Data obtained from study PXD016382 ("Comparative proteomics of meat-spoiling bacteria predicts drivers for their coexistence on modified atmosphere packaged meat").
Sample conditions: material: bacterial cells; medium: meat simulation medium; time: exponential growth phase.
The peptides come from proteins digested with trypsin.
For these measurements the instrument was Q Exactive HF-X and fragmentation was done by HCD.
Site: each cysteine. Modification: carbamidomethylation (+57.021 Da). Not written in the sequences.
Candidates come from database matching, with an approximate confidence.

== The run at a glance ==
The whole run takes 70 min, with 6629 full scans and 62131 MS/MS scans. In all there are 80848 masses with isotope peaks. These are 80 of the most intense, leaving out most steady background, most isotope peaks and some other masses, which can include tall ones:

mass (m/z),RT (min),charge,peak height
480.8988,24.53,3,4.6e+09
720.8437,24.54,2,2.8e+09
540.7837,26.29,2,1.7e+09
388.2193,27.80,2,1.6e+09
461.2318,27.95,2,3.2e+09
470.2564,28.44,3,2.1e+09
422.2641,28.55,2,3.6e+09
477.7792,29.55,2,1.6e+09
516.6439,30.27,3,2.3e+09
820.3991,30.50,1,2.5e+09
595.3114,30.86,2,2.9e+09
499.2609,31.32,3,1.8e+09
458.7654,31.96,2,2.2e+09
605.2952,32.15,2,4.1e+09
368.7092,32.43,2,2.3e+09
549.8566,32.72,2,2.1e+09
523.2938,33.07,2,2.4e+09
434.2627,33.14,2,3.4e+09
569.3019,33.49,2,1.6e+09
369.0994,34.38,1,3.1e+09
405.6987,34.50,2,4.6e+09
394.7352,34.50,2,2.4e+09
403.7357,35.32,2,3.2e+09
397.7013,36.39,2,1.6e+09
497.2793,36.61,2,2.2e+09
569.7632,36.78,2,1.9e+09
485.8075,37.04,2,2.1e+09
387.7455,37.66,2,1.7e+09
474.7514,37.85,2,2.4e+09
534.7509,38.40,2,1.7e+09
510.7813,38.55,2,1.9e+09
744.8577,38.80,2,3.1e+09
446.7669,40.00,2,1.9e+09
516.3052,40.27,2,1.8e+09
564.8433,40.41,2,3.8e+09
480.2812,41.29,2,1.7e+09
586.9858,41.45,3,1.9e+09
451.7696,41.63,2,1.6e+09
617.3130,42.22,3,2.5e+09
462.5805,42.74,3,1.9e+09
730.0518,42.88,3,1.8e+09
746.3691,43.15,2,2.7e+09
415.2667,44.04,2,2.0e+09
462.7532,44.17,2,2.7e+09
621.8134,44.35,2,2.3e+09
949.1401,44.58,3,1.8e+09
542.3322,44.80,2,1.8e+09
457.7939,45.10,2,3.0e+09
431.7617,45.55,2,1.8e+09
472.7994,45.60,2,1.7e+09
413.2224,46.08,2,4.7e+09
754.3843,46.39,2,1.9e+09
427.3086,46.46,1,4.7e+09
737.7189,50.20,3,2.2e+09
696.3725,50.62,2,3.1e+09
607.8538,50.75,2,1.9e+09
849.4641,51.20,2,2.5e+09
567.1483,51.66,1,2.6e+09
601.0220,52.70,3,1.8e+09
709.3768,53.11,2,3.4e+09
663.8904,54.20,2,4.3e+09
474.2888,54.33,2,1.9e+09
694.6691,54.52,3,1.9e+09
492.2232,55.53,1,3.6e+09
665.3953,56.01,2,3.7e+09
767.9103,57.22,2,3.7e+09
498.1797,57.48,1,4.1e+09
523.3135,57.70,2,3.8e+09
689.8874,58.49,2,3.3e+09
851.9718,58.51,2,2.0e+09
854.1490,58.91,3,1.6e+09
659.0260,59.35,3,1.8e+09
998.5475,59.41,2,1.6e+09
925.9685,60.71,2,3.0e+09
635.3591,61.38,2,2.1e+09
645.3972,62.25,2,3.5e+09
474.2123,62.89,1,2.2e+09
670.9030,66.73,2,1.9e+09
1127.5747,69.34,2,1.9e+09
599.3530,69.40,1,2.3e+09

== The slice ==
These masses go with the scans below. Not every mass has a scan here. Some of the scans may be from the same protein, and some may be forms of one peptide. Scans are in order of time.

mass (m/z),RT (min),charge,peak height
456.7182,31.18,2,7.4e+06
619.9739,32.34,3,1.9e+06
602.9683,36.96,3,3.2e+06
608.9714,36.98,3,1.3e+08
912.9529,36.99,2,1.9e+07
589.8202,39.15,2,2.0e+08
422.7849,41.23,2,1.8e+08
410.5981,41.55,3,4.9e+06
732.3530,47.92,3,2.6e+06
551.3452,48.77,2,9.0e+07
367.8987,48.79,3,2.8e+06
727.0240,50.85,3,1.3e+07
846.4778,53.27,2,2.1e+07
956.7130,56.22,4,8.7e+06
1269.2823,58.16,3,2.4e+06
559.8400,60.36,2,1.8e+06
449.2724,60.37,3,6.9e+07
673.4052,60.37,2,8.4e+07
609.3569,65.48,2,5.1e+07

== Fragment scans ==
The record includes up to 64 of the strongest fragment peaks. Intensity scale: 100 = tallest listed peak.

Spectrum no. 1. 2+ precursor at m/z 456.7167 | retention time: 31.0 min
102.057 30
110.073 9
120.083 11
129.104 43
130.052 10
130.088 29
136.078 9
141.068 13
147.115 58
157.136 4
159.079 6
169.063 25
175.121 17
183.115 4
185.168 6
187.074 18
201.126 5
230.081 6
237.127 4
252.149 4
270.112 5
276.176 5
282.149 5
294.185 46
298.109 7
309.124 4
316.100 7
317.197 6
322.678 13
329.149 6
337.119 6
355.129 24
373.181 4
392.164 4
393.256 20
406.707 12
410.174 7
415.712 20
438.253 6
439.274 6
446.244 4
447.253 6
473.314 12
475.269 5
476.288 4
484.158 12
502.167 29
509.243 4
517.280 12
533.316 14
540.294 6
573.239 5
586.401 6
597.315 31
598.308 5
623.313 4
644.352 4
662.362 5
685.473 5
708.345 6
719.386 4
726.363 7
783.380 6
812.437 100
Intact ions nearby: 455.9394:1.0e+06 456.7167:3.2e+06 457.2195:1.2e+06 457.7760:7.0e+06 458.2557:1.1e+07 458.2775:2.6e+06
Potential peptides:
#1 EGEGM(ox)VFK | 0.99
Source protein: DNA-directed RNA polymerase subunit beta' (rpoC, A0AAW9JXY1)
Ions assigned:
102.057 30 a1
110.073 9 ?
120.083 11 immonium F
129.104 43 y1-H2O
130.052 10 ?
130.088 29 y1-NH3
136.078 9 ?
141.068 13 ?
147.115 58 y1
157.136 4 ?
159.079 6 a2
169.063 25 b2-H2O
175.121 17 ?
183.115 4 ?
185.168 6 ?
187.074 18 b2
201.126 5 ?
230.081 6 ?
237.127 4 ?
252.149 4 ?
270.112 5 ?
276.176 5 y2-H2O
282.149 5 ?
294.185 46 y2
298.109 7 b3-H2O
309.124 4 ?
316.100 7 ?
317.197 6 ?
322.678 13 ?
329.149 6 ?
337.119 6 ?
355.129 24 b4-H2O
373.181 4 ?
392.164 4 ?
393.256 20 y3
406.707 12 ?
410.174 7 ?
415.712 20 ?
438.253 6 ?
439.274 6 ?
446.244 4 ?
447.253 6 ?
473.314 12 ?
475.269 5 ?
476.288 4 ?
484.158 12 ?
502.167 29 b5-H2O
509.243 4 ?
517.280 12 ?
533.316 14 y5-CH4SO
540.294 6 y4
573.239 5 ?
586.401 6 ?
597.315 31 y5
598.308 5 ?
623.313 4 ?
644.352 4 ?
662.362 5 y6-CH4SO
685.473 5 ?
708.345 6 y6-H2O
719.386 4 y7-CH4SO
726.363 7 y6
783.380 6 y7
812.437 100 ?

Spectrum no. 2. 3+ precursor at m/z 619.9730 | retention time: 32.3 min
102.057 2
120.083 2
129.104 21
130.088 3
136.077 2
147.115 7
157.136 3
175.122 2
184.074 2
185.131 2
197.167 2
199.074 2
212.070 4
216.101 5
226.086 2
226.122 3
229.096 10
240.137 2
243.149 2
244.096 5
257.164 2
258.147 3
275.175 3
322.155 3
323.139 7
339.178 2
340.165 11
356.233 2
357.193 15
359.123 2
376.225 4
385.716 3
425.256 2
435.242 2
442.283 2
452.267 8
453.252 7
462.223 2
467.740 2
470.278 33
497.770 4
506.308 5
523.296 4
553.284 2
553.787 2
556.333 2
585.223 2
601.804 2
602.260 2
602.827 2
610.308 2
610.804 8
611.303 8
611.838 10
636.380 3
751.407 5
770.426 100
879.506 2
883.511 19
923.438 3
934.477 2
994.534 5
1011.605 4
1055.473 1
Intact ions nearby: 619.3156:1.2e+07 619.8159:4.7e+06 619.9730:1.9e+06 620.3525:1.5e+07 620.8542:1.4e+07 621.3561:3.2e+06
Potential peptides: no reliable match

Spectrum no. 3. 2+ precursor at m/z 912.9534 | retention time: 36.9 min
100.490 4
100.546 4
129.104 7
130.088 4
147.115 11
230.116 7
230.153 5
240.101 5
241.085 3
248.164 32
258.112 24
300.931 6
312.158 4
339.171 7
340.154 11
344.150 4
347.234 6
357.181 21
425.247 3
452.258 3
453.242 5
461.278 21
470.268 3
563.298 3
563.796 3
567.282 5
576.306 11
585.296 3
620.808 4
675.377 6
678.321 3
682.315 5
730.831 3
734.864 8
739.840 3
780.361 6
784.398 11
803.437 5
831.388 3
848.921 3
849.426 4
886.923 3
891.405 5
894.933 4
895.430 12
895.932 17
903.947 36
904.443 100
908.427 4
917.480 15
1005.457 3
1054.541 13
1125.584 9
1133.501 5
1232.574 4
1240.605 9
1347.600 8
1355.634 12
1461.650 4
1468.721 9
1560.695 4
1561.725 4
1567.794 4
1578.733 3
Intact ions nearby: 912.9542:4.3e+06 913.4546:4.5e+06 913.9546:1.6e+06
Potential peptides:
#1 QEVLDDAHNQVDNVTK | 0.99
Source protein: DNA-directed RNA polymerase subunit beta' (rpoC, A0AAW9JXY1)
Ions assigned:
100.490 4 ?
100.546 4 ?
129.104 7 y1-H2O
130.088 4 y1-NH3
147.115 11 y1
230.116 7 a2
230.153 5 y2-H2O
240.101 5 b2-H2O
241.085 3 b2-NH3
248.164 32 y2
258.112 24 b2
300.931 6 ?
312.158 4 ?
339.171 7 b3-H2O
340.154 11 b3-NH3
344.150 4 int(LDD)
347.234 6 y3
357.181 21 b3
425.247 3 ?
452.258 3 b4-H2O
453.242 5 b4-NH3
461.278 21 y4
470.268 3 b4
563.298 3 y10++
563.796 3 y10++ 13C
567.282 5 b5-H2O
576.306 11 y5
585.296 3 b5
620.808 4 y11++
675.377 6 y6
678.321 3 y12++
682.315 5 b6-H2O
730.831 3 b13-H2O++
734.864 8 y13++
739.840 3 b13++
780.361 6 b14-H2O++
784.398 11 y14++
803.437 5 y7
831.388 3 b15-NH3++
848.921 3 y15++
849.426 4 y15++ 13C
886.923 3 ?
891.405 5 ?
894.933 4 ?
895.430 12 ?
895.932 17 ?
903.947 36 precursor-H2O++
904.443 100 precursor-NH3++
908.427 4 b8
917.480 15 y8
1005.457 3 ?
1054.541 13 y9
1125.584 9 y10
1133.501 5 b10-NH3
1232.574 4 b11-NH3
1240.605 9 y11
1347.600 8 b12-NH3
1355.634 12 y12
1461.650 4 b13-NH3
1468.721 9 y13
1560.695 4 ?
1561.725 4 ?
1567.794 4 y14
1578.733 3 ?

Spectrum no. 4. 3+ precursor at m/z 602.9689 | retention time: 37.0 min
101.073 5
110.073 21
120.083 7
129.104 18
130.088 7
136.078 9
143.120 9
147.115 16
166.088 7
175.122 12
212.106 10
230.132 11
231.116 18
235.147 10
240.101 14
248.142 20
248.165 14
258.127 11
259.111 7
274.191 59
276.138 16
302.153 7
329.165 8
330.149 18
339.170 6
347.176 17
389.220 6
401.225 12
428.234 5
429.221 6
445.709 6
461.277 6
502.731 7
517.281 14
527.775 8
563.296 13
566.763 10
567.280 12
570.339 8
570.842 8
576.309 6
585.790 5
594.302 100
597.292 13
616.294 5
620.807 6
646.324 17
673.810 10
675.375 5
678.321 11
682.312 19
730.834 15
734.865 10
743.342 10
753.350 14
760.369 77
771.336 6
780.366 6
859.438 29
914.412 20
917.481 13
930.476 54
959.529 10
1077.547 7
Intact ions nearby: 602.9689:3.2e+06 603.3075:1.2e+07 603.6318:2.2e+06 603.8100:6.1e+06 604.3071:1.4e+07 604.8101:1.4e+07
Against scan 3, this peptide measures about 18.01 Da lighter. Recurring here: that scan's y4, y5, y6, y8, y10++, y11++, y12++ and y13++. Moved by the same mass, divided by the ion's charge: that scan's b2 to 240.101, b3 to 339.170, b5 to 567.280, b13++ to 730.834.
Potential peptides:
#1 QE(-h2o)VLDDAHNQVDNVTK | 0.85
#2 other | 0.15
Source protein: DNA-directed RNA polymerase subunit beta' (rpoC, A0AAW9JXY1)
Ions assigned:
101.073 5 a1
110.073 21 immonium H
120.083 7 ?
129.104 18 y1-H2O
130.088 7 y1-NH3
136.078 9 ?
143.120 9 ?
147.115 16 y1
166.088 7 ?
175.122 12 ?
212.106 10 a2
230.132 11 ?
231.116 18 ?
235.147 10 ?
240.101 14 b2
248.142 20 ?
248.165 14 y2
258.127 11 ?
259.111 7 ?
274.191 59 ?
276.138 16 ?
302.153 7 ?
329.165 8 ?
330.149 18 ?
339.170 6 b3
347.176 17 ?
389.220 6 ?
401.225 12 ?
428.234 5 ?
429.221 6 ?
445.709 6 b8++
461.277 6 y4
502.731 7 b9++
517.281 14 ?
527.775 8 y9++
563.296 13 y10++
566.763 10 b10++
567.280 12 b5
570.339 8 ?
570.842 8 ?
576.309 6 y5
585.790 5 ?
594.302 100 ?
597.292 13 precursor-NH3+++
616.294 5 b11++
620.807 6 y11++
646.324 17 ?
673.810 10 b12++
675.375 5 y6
678.321 11 y12++
682.312 19 b6
730.834 15 b13++
734.865 10 y13++
743.342 10 ?
753.350 14 b7
760.369 77 ?
771.336 6 ?
780.366 6 b14++
859.438 29 ?
914.412 20 ?
917.481 13 y8
930.476 54 ?
959.529 10 ?
1077.547 7 ?

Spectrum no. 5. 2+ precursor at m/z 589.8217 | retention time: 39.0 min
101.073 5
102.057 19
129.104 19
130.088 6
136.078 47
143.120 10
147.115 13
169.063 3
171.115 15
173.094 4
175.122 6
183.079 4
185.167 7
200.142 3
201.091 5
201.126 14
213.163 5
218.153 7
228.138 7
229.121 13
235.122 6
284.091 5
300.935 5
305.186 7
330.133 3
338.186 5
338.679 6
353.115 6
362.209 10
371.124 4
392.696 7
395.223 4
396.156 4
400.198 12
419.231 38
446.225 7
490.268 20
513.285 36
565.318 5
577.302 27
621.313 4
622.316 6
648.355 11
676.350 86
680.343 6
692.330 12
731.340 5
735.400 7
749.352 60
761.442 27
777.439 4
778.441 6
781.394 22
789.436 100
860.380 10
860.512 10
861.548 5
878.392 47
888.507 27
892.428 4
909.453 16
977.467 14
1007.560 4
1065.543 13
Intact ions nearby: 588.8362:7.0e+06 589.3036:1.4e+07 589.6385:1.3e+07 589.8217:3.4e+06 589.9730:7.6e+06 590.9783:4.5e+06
Potential peptides:
#1 IGVQTDNIYR | 0.99
Source protein: DNA-directed RNA polymerase subunit beta' (rpoC, A0AAW9JXY1)
Ions assigned:
101.073 5 immonium Q
102.057 19 ?
129.104 19 ?
130.088 6 ?
136.078 47 immonium Y
143.120 10 a2
147.115 13 ?
169.063 3 ?
171.115 15 b2
173.094 4 ?
175.122 6 y1
183.079 4 ?
185.167 7 ?
200.142 3 ?
201.091 5 ?
201.126 14 ?
213.163 5 ?
218.153 7 ?
228.138 7 ?
229.121 13 ?
235.122 6 ?
284.091 5 ?
300.935 5 ?
305.186 7 ?
330.133 3 ?
338.186 5 y2
338.679 6 ?
353.115 6 ?
362.209 10 ?
371.124 4 ?
392.696 7 ?
395.223 4 ?
396.156 4 ?
400.198 12 ?
419.231 38 ?
446.225 7 y7-H2O++
490.268 20 ?
513.285 36 ?
565.318 5 y4
577.302 27 ?
621.313 4 ?
622.316 6 ?
648.355 11 ?
676.350 86 ?
680.343 6 y5
692.330 12 ?
731.340 5 ?
735.400 7 ?
749.352 60 ?
761.442 27 ?
777.439 4 ?
778.441 6 ?
781.394 22 y6
789.436 100 ?
860.380 10 ?
860.512 10 ?
861.548 5 ?
878.392 47 ?
888.507 27 ?
892.428 4 y7-NH3
909.453 16 y7
977.467 14 ?
1007.560 4 ?
1065.543 13 y9
Probably co-isolated: RNEIYLVEGDSAGGSAK (3+), giving y1 = 147.115; y2 = 218.153; y3 = 305.186; y4 = 362.209; b3 = 400.198; y5 = 419.231; y6 = 490.268; b4 = 513.285; y7 = 577.302; b5 = 676.350; y8 = 692.330; y9 = 749.352; b6 = 789.436; y10 = 878.392; b7 = 888.507; y11 = 977.467

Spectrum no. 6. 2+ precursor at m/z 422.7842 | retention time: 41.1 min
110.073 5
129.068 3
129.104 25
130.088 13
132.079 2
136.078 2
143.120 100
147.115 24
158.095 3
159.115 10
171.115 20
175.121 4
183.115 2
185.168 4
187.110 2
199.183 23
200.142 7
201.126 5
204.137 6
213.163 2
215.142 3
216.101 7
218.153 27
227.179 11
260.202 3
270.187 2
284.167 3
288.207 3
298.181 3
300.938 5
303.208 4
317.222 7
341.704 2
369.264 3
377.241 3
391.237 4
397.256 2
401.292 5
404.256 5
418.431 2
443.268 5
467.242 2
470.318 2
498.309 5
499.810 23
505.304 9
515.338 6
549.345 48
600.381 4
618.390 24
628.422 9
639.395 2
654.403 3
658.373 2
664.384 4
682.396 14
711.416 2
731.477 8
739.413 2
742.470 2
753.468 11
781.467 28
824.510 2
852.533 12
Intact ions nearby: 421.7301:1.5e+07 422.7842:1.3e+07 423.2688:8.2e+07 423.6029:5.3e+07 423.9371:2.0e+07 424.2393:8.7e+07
Potential peptides:
#1 ILITTVGK | 0.50
#2 LLITTVGK | 0.50
These differ only by I and L, which have the same mass.
Source protein: DNA-directed RNA polymerase subunit beta' (rpoC, A0AAW9JXY1)
Ions assigned, taking the likeliest candidate:
110.073 5 ?
129.068 3 ?
129.104 25 y1-H2O
130.088 13 y1-NH3
132.079 2 ?
136.078 2 ?
143.120 100 ?
147.115 24 y1
158.095 3 ?
159.115 10 ?
171.115 20 ?
175.121 4 ?
183.115 2 ?
185.168 4 ?
187.110 2 y2-NH3
199.183 23 a2
200.142 7 ?
201.126 5 ?
204.137 6 y2
213.163 2 ?
215.142 3 ?
216.101 7 ?
218.153 27 ?
227.179 11 b2
260.202 3 ?
270.187 2 ?
284.167 3 ?
288.207 3 ?
298.181 3 ?
300.938 5 ?
303.208 4 y3
317.222 7 ?
341.704 2 ?
369.264 3 ?
377.241 3 ?
391.237 4 ?
397.256 2 ?
401.292 5 ?
404.256 5 y4
418.431 2 ?
443.268 5 ?
467.242 2 ?
470.318 2 ?
498.309 5 ?
499.810 23 ?
505.304 9 y5
515.338 6 ?
549.345 48 ?
600.381 4 y6-H2O
618.390 24 y6
628.422 9 ?
639.395 2 ?
654.403 3 ?
658.373 2 ?
664.384 4 ?
682.396 14 ?
711.416 2 ?
731.477 8 y7
739.413 2 ?
742.470 2 ?
753.468 11 ?
781.467 28 ?
824.510 2 ?
852.533 12 ?

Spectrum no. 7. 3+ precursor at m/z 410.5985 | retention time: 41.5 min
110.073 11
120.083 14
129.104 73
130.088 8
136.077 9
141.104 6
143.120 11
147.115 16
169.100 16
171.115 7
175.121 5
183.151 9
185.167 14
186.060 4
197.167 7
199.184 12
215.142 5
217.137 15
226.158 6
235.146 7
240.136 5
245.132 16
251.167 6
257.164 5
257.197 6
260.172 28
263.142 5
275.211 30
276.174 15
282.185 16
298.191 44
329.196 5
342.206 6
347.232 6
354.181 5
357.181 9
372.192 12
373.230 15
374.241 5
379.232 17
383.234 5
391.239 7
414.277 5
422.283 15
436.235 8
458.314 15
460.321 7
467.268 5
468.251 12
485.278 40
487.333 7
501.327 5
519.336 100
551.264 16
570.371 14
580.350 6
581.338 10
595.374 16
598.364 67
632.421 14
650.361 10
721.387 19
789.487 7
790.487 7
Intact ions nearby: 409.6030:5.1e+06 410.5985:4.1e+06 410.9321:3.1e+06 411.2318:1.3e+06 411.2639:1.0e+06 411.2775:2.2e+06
Potential peptides:
#1 KQDLILPFKK | 0.99
Source protein: DNA-directed RNA polymerase subunit beta' (rpoC, A0AAW9JXY1)
Ions assigned:
110.073 11 ?
120.083 14 immonium F
129.104 73 y1-H2O
130.088 8 y1-NH3
136.077 9 ?
141.104 6 ?
143.120 11 ?
147.115 16 y1
169.100 16 ?
171.115 7 ?
175.121 5 ?
183.151 9 ?
185.167 14 ?
186.060 4 ?
197.167 7 ?
199.184 12 ?
215.142 5 ?
217.137 15 int(PF-CO)
226.158 6 ?
235.146 7 ?
240.136 5 b2-NH3
245.132 16 int(PF)
251.167 6 ?
257.164 5 b2
257.197 6 ?
260.172 28 y4++
263.142 5 ?
275.211 30 y2
276.174 15 int(FK)
282.185 16 ?
298.191 44 ?
329.196 5 ?
342.206 6 int(DLI)
347.232 6 ?
354.181 5 b3-H2O
357.181 9 int(QDL)
372.192 12 b3
373.230 15 int(PFK)
374.241 5 ?
379.232 17 ?
383.234 5 ?
391.239 7 ?
414.277 5 ?
422.283 15 y3
436.235 8 ?
458.314 15 ?
460.321 7 ?
467.268 5 b4-H2O
468.251 12 b4-NH3
485.278 40 b4
487.333 7 ?
501.327 5 y4-H2O
519.336 100 y4
551.264 16 ?
570.371 14 a5
580.350 6 b5-H2O
581.338 10 b5-NH3
595.374 16 ?
598.364 67 b5
632.421 14 y5
650.361 10 ?
721.387 19 ?
789.487 7 ?
790.487 7 b7-H2O

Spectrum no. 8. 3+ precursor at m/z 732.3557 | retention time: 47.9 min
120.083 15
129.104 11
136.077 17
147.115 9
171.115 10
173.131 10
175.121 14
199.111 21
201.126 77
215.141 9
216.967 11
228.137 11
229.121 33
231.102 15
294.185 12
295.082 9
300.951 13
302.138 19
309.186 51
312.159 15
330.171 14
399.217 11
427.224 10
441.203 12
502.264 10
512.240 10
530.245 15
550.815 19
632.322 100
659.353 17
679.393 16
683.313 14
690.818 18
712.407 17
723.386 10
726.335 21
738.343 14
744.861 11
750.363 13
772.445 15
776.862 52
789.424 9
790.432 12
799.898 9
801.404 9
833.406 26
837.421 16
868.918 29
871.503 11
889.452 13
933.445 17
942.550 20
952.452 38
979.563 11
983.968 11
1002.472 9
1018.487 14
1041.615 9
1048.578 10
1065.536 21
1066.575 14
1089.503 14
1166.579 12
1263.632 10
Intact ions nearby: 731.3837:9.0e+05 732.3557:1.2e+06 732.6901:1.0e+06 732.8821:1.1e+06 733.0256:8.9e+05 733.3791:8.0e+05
Potential peptides:
#1 DLTEAITAYQSGYVHM(ox)HSR | 0.99
Source protein: DNA-directed RNA polymerase subunit beta' (rpoC, A0AAW9JXY1)
Ions assigned:
120.083 15 ?
129.104 11 ?
136.077 17 immonium Y
147.115 9 ?
171.115 10 ?
173.131 10 ?
175.121 14 y1
199.111 21 ?
201.126 77 a2
215.141 9 ?
216.967 11 ?
228.137 11 ?
229.121 33 b2
231.102 15 ?
294.185 12 ?
295.082 9 ?
300.951 13 ?
302.138 19 int(TEA)
309.186 51 ?
312.159 15 b3-H2O
330.171 14 b3
399.217 11 y3
427.224 10 ?
441.203 12 b4-H2O
502.264 10 ?
512.240 10 b5-H2O
530.245 15 ?
550.815 19 ?
632.322 100 ?
659.353 17 ?
679.393 16 ?
683.313 14 y5
690.818 18 y11++
712.407 17 ?
723.386 10 ?
726.335 21 y12++
738.343 14 ?
744.861 11 y13-CH4SO++
750.363 13 ?
772.445 15 ?
776.862 52 y13++
789.424 9 ?
790.432 12 ?
799.898 9 ?
801.404 9 y14-CH4SO++
833.406 26 y14++
837.421 16 ?
868.918 29 y15++
871.503 11 ?
889.452 13 ?
933.445 17 y16++
942.550 20 ?
952.452 38 ?
979.563 11 ?
983.968 11 y17++
1002.472 9 y8
1018.487 14 ?
1041.615 9 ?
1048.578 10 ?
1065.536 21 ?
1066.575 14 ?
1089.503 14 y9
1166.579 12 ?
1263.632 10 ?

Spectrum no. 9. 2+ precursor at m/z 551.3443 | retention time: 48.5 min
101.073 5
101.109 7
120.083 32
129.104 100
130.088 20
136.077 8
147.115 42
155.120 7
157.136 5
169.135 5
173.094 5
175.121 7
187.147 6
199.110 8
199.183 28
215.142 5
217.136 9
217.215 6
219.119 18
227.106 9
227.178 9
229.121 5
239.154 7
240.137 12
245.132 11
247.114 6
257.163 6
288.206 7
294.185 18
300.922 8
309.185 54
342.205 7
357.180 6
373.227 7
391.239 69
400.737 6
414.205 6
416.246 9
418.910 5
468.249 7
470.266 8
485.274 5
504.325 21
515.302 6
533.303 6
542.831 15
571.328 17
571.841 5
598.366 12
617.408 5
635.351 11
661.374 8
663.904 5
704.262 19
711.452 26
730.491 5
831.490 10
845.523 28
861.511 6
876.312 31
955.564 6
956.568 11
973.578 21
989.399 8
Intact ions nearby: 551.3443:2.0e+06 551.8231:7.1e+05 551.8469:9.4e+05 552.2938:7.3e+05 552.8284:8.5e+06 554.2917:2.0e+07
Relative to scan 7, the neutral mass is about 128.10 Da lighter. Shared peaks include that scan's b2, b4, b5 and y1. Moved by the same mass: that scan's y3 to 294.185 (y2 here), y4 to 391.239 (y3 here), y5 to 504.325 (y4 here).
Potential peptides:
#1 KQDLILPFK | 0.99
Source protein: DNA-directed RNA polymerase subunit beta' (rpoC, A0AAW9JXY1)
Ions assigned:
101.073 5 immonium Q
101.109 7 a1
120.083 32 immonium F
129.104 100 y1-H2O
130.088 20 y1-NH3
136.077 8 ?
147.115 42 y1
155.120 7 ?
157.136 5 ?
169.135 5 ?
173.094 5 ?
175.121 7 ?
187.147 6 ?
199.110 8 ?
199.183 28 int(LI-CO)
215.142 5 ?
217.136 9 int(PF-CO)
217.215 6 ?
219.119 18 ?
227.106 9 ?
227.178 9 int(LI)
229.121 5 int(DL)
239.154 7 b2-H2O
240.137 12 b2-NH3
245.132 11 int(PF)
247.114 6 ?
257.163 6 b2
288.206 7 ?
294.185 18 y2
300.922 8 ?
309.185 54 ?
342.205 7 int(DLI)
357.180 6 int(QDL)
373.227 7 y3-H2O
391.239 69 y3
400.737 6 ?
414.205 6 ?
416.246 9 ?
418.910 5 ?
468.249 7 b4-NH3
470.266 8 int(QDLI)
485.274 5 b4
504.325 21 y4
515.302 6 ?
533.303 6 ?
542.831 15 precursor-NH3++
571.328 17 ?
571.841 5 ?
598.366 12 b5
617.408 5 y5
635.351 11 ?
661.374 8 ?
663.904 5 ?
704.262 19 ?
711.452 26 b6
730.491 5 y6
831.490 10 ?
845.523 28 y7
861.511 6 ?
876.312 31 ?
955.564 6 b8
956.568 11 y8-NH3
973.578 21 y8
989.399 8 ?

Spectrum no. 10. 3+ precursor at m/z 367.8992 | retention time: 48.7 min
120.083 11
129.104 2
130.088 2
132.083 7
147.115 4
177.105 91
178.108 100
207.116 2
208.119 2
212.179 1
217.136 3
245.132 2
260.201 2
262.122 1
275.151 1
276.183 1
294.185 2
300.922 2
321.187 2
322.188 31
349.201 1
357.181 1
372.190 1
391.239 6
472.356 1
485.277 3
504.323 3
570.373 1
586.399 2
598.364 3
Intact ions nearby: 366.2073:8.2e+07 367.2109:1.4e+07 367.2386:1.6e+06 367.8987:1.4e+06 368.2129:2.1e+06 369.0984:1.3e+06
The same neutral mass as scan 9, in a different charge state and at about the same time. The peaks in common include scan 9's b4, b5, y1, y2, y3 and y4.
Potential peptides:
#1 KQDLILPFK | 0.90
Source protein: DNA-directed RNA polymerase subunit beta' (rpoC, A0AAW9JXY1)
Ions assigned:
120.083 11 immonium F
129.104 2 y1-H2O
130.088 2 y1-NH3
132.083 7 ?
147.115 4 y1
177.105 91 ?
178.108 100 ?
207.116 2 ?
208.119 2 ?
212.179 1 ?
217.136 3 ?
245.132 2 ?
260.201 2 ?
262.122 1 ?
275.151 1 ?
276.183 1 ?
294.185 2 y2
300.922 2 ?
321.187 2 ?
322.188 31 ?
349.201 1 ?
357.181 1 ?
372.190 1 b3
391.239 6 y3
472.356 1 ?
485.277 3 b4
504.323 3 y4
570.373 1 ?
586.399 2 ?
598.364 3 b5

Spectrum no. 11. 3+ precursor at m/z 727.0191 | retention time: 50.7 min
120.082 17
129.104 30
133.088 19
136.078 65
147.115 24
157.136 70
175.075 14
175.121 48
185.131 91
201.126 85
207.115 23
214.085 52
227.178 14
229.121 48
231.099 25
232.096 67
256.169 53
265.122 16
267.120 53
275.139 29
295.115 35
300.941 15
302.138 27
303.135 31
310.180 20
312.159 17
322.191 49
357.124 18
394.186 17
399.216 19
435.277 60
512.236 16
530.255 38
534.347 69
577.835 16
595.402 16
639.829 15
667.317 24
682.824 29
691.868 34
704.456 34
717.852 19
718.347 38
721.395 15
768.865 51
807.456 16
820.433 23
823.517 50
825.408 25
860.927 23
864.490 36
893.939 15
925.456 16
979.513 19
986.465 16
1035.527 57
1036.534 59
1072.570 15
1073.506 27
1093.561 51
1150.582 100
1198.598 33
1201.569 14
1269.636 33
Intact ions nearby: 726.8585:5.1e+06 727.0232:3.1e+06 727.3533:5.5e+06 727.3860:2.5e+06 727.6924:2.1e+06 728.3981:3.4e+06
Compared with scan 8, the neutral mass is about 16.01 Da lighter. Shared peaks include that scan's b2, y1 and y3. Shifted by that mass, divided by the ion's charge: that scan's y5 to 667.317, y8 to 986.465, y9 to 1073.506, y11++ to 682.824, y12++ to 718.347.
Potential peptides:
#1 DLTEAITAYQSGYVHMHSR | 0.90
Source protein: DNA-directed RNA polymerase subunit beta' (rpoC, A0AAW9JXY1)
Ions assigned:
120.082 17 ?
129.104 30 ?
133.088 19 ?
136.078 65 immonium Y
147.115 24 ?
157.136 70 ?
175.075 14 ?
175.121 48 y1
185.131 91 ?
201.126 85 a2
207.115 23 ?
214.085 52 ?
227.178 14 ?
229.121 48 b2
231.099 25 ?
232.096 67 ?
256.169 53 ?
265.122 16 ?
267.120 53 ?
275.139 29 ?
295.115 35 ?
300.941 15 ?
302.138 27 int(TEA)
303.135 31 ?
310.180 20 ?
312.159 17 b3-H2O
322.191 49 ?
357.124 18 ?
394.186 17 ?
399.216 19 y3
435.277 60 ?
512.236 16 b5-H2O
530.255 38 b5
534.347 69 ?
577.835 16 ?
595.402 16 ?
639.829 15 ?
667.317 24 y5
682.824 29 y11++
691.868 34 ?
704.456 34 ?
717.852 19 ?
718.347 38 y12++
721.395 15 ?
768.865 51 y13++
807.456 16 ?
820.433 23 ?
823.517 50 ?
825.408 25 b15++
860.927 23 y15++
864.490 36 ?
893.939 15 ?
925.456 16 y16++
979.513 19 ?
986.465 16 y8
1035.527 57 ?
1036.534 59 ?
1072.570 15 ?
1073.506 27 y9
1093.561 51 ?
1150.582 100 ?
1198.598 33 ?
1201.569 14 y10
1269.636 33 ?
Probably co-isolated: ALAYSQSYFIYK (2+), giving y1 = 147.115; b2 = 185.131; b3 = 256.169; y2 = 310.180; y6 = 820.433; y8 = 1035.527; y9 = 1198.598; y10 = 1269.636

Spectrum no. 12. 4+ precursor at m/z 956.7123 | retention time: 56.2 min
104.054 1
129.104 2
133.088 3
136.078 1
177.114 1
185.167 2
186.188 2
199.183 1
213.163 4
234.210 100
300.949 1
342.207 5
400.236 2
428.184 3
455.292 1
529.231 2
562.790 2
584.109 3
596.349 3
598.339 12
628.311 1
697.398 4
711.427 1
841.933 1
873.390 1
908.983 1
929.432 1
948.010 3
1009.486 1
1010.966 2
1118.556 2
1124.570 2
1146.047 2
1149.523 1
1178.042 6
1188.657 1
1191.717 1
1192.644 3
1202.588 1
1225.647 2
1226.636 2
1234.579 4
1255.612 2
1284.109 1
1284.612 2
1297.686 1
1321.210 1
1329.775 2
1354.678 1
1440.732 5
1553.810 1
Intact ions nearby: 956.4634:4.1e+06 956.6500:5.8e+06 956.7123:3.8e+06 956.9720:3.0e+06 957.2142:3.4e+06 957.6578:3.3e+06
Potential peptides:
#1 DGKPVVTPSQDMVLGNYYLTMEEEGREGEGM(ox)VFK picked at isotope +2 | 0.55
#2 DGKPVVTPSQDMVLGNYYLTM(ox)EEEGREGEGMVFK picked at isotope +2 | 0.35
These differ only in where the modification sits.
Source protein: DNA-directed RNA polymerase subunit beta' (rpoC, A0AAW9JXY1)
Ions assigned, taking the likeliest candidate:
104.054 1 immonium M
129.104 2 y1-H2O
133.088 3 ?
136.078 1 immonium Y
177.114 1 ?
185.167 2 ?
186.188 2 ?
199.183 1 ?
213.163 4 ?
234.210 100 ?
300.949 1 ?
342.207 5 ?
400.236 2 ?
428.184 3 ?
455.292 1 ?
529.231 2 ?
562.790 2 b11++
584.109 3 ?
596.349 3 b6
598.339 12 ?
628.311 1 b12++
697.398 4 b7
711.427 1 ?
841.933 1 ?
873.390 1 ?
908.983 1 ?
929.432 1 y16++
948.010 3 ?
1009.486 1 ?
1010.966 2 y17++
1118.556 2 ?
1124.570 2 b11
1146.047 2 ?
1149.523 1 y19++
1178.042 6 y20++
1188.657 1 ?
1191.717 1 ?
1192.644 3 ?
1202.588 1 ?
1225.647 2 ?
1226.636 2 ?
1234.579 4 y21++
1255.612 2 b12
1284.109 1 y22++
1284.612 2 b23++
1297.686 1 ?
1321.210 1 ?
1329.775 2 ?
1354.678 1 b13
1440.732 5 ?
1553.810 1 ?

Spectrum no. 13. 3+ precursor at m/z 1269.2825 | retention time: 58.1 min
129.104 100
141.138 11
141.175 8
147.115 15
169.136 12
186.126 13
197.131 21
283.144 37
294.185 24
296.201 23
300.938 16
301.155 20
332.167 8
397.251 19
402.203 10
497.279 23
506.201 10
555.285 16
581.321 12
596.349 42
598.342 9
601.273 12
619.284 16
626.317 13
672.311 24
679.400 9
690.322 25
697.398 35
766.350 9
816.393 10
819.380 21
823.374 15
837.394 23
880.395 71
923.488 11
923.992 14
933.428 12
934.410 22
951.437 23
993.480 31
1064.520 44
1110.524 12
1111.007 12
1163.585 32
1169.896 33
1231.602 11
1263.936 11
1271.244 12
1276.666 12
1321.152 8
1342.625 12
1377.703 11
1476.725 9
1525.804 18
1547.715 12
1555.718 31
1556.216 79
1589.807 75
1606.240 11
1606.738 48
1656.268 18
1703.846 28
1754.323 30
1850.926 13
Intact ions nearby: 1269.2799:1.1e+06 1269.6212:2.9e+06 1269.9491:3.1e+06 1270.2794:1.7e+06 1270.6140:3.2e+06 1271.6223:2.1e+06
Potential peptides:
#1 DGKPVVTPSQDMVLGNYYLTMEEEGREGEGMVFK | 0.90
Source protein: DNA-directed RNA polymerase subunit beta' (rpoC, A0AAW9JXY1)
Ions assigned:
129.104 100 y1-H2O
141.138 11 ?
141.175 8 ?
147.115 15 y1
169.136 12 ?
186.126 13 ?
197.131 21 y3++
283.144 37 b3-H2O
294.185 24 y2
296.201 23 ?
300.938 16 ?
301.155 20 b3
332.167 8 ?
397.251 19 ?
402.203 10 ?
497.279 23 b5
506.201 10 ?
555.285 16 y10++
581.321 12 y5
596.349 42 b6
598.342 9 ?
601.273 12 ?
619.284 16 ?
626.317 13 ?
672.311 24 ?
679.400 9 ?
690.322 25 ?
697.398 35 b7
766.350 9 ?
816.393 10 ?
819.380 21 ?
823.374 15 ?
837.394 23 ?
880.395 71 ?
923.488 11 ?
923.992 14 ?
933.428 12 ?
934.410 22 ?
951.437 23 ?
993.480 31 ?
1064.520 44 ?
1110.524 12 ?
1111.007 12 ?
1163.585 32 ?
1169.896 33 ?
1231.602 11 ?
1263.936 11 ?
1271.244 12 ?
1276.666 12 ?
1321.152 8 ?
1342.625 12 ?
1377.703 11 ?
1476.725 9 ?
1525.804 18 ?
1547.715 12 ?
1555.718 31 ?
1556.216 79 ?
1589.807 75 ?
1606.240 11 ?
1606.738 48 ?
1656.268 18 ?
1703.846 28 ?
1754.323 30 ?
1850.926 13 ?

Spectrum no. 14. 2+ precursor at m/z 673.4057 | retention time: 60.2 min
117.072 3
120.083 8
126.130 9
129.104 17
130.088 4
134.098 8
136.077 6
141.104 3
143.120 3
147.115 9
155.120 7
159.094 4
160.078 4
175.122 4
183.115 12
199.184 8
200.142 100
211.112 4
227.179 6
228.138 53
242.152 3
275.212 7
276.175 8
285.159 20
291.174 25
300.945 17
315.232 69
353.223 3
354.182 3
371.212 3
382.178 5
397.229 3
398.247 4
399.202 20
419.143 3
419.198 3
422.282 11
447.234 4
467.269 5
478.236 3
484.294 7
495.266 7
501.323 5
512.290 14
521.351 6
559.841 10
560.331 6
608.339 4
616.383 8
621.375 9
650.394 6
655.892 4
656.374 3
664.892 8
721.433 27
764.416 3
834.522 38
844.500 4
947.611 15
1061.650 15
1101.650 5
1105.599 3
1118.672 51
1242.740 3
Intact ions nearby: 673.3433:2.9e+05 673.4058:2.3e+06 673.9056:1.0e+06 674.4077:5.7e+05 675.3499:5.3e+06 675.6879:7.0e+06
Potential peptides:
#1 NLGNIIAEVFKK | 0.99
Source protein: DNA-directed RNA polymerase subunit beta' (rpoC, A0AAW9JXY1)
Ions assigned:
117.072 3 ?
120.083 8 immonium F
126.130 9 ?
129.104 17 y1-H2O
130.088 4 y1-NH3
134.098 8 ?
136.077 6 ?
141.104 3 ?
143.120 3 ?
147.115 9 y1
155.120 7 ?
159.094 4 ?
160.078 4 ?
175.122 4 ?
183.115 12 ?
199.184 8 int(II-CO)
200.142 100 a2
211.112 4 b2-NH3
227.179 6 int(II)
228.138 53 b2
242.152 3 ?
275.212 7 y2
276.175 8 int(FK)
285.159 20 b3
291.174 25 ?
300.945 17 ?
315.232 69 ?
353.223 3 ?
354.182 3 ?
371.212 3 ?
382.178 5 b4-NH3
397.229 3 ?
398.247 4 int(LGNI)
399.202 20 b4
419.143 3 ?
419.198 3 ?
422.282 11 y3
447.234 4 ?
467.269 5 ?
478.236 3 ?
484.294 7 a5
495.266 7 b5-NH3
501.323 5 ?
512.290 14 b5
521.351 6 y4
559.841 10 y10++
560.331 6 ?
608.339 4 ?
616.383 8 y11++
621.375 9 ?
650.394 6 y5
655.892 4 ?
656.374 3 ?
664.892 8 precursor-NH3++
721.433 27 y6
764.416 3 ?
834.522 38 y7
844.500 4 ?
947.611 15 y8
1061.650 15 y9
1101.650 5 y10-NH3
1105.599 3 ?
1118.672 51 y10
1242.740 3 ?

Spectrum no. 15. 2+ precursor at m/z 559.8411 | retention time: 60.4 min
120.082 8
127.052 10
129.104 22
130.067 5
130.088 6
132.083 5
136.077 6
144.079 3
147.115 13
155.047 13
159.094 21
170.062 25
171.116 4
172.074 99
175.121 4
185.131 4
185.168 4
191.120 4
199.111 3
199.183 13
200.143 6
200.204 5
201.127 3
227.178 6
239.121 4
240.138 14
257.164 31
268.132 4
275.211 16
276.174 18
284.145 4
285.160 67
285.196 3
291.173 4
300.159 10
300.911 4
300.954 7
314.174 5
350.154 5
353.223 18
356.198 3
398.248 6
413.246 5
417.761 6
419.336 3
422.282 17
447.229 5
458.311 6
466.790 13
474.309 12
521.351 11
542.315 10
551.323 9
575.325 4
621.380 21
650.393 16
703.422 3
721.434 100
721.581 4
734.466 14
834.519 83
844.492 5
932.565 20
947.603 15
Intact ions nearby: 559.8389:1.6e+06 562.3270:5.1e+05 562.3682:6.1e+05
Against scan 14, this peptide measures about 227.13 Da lighter. The two peak together, so the shorter may have broken off the longer in the ion source. Shared peaks include scan 14's y1, y2, y3, y4, y5, y6, y7 and y8. Shifted by that mass: that scan's b4 to 172.074 (b2 here), b5 to 285.160 (b3 here).
Potential peptides:
#1 GNIIAEVFKK | 0.99
Source protein: DNA-directed RNA polymerase subunit beta' (rpoC, A0AAW9JXY1)
Ions assigned:
120.082 8 immonium F
127.052 10 ?
129.104 22 y1-H2O
130.067 5 ?
130.088 6 y1-NH3
132.083 5 ?
136.077 6 ?
144.079 3 a2
147.115 13 y1
155.047 13 b2-NH3
159.094 21 ?
170.062 25 ?
171.116 4 ?
172.074 99 b2
175.121 4 ?
185.131 4 int(IA)
185.168 4 ?
191.120 4 ?
199.111 3 ?
199.183 13 int(II-CO)
200.143 6 ?
200.204 5 ?
201.127 3 ?
227.178 6 int(II)
239.121 4 ?
240.138 14 ?
257.164 31 a3
268.132 4 b3-NH3
275.211 16 y2
276.174 18 int(FK)
284.145 4 ?
285.160 67 b3
285.196 3 ?
291.173 4 ?
300.159 10 int(AEV)
300.911 4 ?
300.954 7 ?
314.174 5 int(IAE)
350.154 5 ?
353.223 18 ?
356.198 3 ?
398.248 6 b4
413.246 5 int(IAEV)
417.761 6 y7++
419.336 3 ?
422.282 17 y3
447.229 5 int(AEVF)
458.311 6 ?
466.790 13 ?
474.309 12 y8++
521.351 11 y4
542.315 10 ?
551.323 9 precursor-NH3++
575.325 4 ?
621.380 21 ?
650.393 16 y5
703.422 3 y6-H2O
721.434 100 y6
721.581 4 ?
734.466 14 ?
834.519 83 y7
844.492 5 ?
932.565 20 ?
947.603 15 y8

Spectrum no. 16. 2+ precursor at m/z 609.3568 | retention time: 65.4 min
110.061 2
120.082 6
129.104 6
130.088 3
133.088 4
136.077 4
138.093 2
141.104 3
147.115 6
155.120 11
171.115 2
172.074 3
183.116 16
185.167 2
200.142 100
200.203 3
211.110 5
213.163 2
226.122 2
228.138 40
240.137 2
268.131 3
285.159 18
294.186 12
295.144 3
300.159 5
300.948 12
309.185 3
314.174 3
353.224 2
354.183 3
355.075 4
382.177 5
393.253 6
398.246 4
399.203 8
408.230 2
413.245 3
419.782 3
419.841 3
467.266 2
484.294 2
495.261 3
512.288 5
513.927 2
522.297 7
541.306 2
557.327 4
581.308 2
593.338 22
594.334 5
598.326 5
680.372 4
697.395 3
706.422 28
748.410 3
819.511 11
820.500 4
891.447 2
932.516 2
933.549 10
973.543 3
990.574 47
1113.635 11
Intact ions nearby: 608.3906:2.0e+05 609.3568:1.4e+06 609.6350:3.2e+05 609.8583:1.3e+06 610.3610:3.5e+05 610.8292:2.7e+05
Relative to scan 14, this peptide measures about 128.10 Da lighter. Recurring here: that scan's b2, b3, b4, b5 and y1. Moved by the same mass: scan 14's y3 to 294.186 (y2 here), y4 to 393.253 (y3 here), y5 to 522.297 (y4 here), y6 to 593.338 (y5 here), y7 to 706.422 (y6 here).
Potential peptides:
#1 NLGNIIAEVFK | 0.99
Source protein: DNA-directed RNA polymerase subunit beta' (rpoC, A0AAW9JXY1)
Ions assigned:
110.061 2 ?
120.082 6 immonium F
129.104 6 y1-H2O
130.088 3 y1-NH3
133.088 4 ?
136.077 4 ?
138.093 2 ?
141.104 3 ?
147.115 6 y1
155.120 11 ?
171.115 2 int(LG)
172.074 3 int(GN)
183.116 16 ?
185.167 2 ?
200.142 100 a2
200.203 3 ?
211.110 5 b2-NH3
213.163 2 ?
226.122 2 ?
228.138 40 b2
240.137 2 ?
268.131 3 b3-NH3
285.159 18 b3
294.186 12 y2
295.144 3 ?
300.159 5 int(AEV)
300.948 12 ?
309.185 3 ?
314.174 3 int(IAE)
353.224 2 ?
354.183 3 ?
355.075 4 ?
382.177 5 b4-NH3
393.253 6 y3
398.246 4 int(LGNI)
399.203 8 b4
408.230 2 ?
413.245 3 int(IAEV)
419.782 3 ?
419.841 3 ?
467.266 2 ?
484.294 2 a5
495.261 3 b5-NH3
512.288 5 b5
513.927 2 ?
522.297 7 y4
541.306 2 ?
557.327 4 ?
581.308 2 ?
593.338 22 y5
594.334 5 ?
598.326 5 ?
680.372 4 ?
697.395 3 ?
706.422 28 y6
748.410 3 ?
819.511 11 y7
820.500 4 ?
891.447 2 ?
932.516 2 ?
933.549 10 y8
973.543 3 y9-NH3
990.574 47 y9
1113.635 11 ?

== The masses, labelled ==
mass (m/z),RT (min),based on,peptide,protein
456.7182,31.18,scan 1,EGEGM(ox)VFK,rpoC
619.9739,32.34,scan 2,no label,-
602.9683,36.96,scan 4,QE(-h2o)VLDDAHNQVDNVTK,rpoC
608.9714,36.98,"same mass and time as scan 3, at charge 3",QEVLDDAHNQVDNVTK,rpoC
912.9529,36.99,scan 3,QEVLDDAHNQVDNVTK,rpoC
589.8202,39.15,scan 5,IGVQTDNIYR,rpoC
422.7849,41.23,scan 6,ILITTVGK (I or L uncertain),rpoC
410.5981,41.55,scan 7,KQDLILPFKK,rpoC
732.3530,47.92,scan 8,DLTEAITAYQSGYVHM(ox)HSR,rpoC
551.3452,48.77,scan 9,KQDLILPFK,rpoC
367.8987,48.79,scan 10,KQDLILPFK,rpoC
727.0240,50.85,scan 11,DLTEAITAYQSGYVHMHSR,rpoC
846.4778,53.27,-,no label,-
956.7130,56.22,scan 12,DGKPVVTPSQDMVLGNYYLTMEEEGREGEGM(ox)VFK picked at isotope +2 (site uncertain),rpoC
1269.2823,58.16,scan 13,DGKPVVTPSQDMVLGNYYLTMEEEGREGEGMVFK,rpoC
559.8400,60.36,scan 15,GNIIAEVFKK,rpoC
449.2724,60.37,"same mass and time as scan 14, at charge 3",NLGNIIAEVFKK,rpoC
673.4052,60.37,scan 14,NLGNIIAEVFKK,rpoC
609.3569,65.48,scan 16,NLGNIIAEVFK,rpoC

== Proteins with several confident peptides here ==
- Scans 1, 3, 4, 5, 6, 7, 8, 9, 10, 11, 12, 13, 14, 15 and 16: 11 peptides of DNA-directed RNA polymerase subunit beta' (rpoC, A0AAW9JXY1). These scans cover residues 484-546, 564-571, 615-624, 626-637 and 677-692 of its 1215 residues.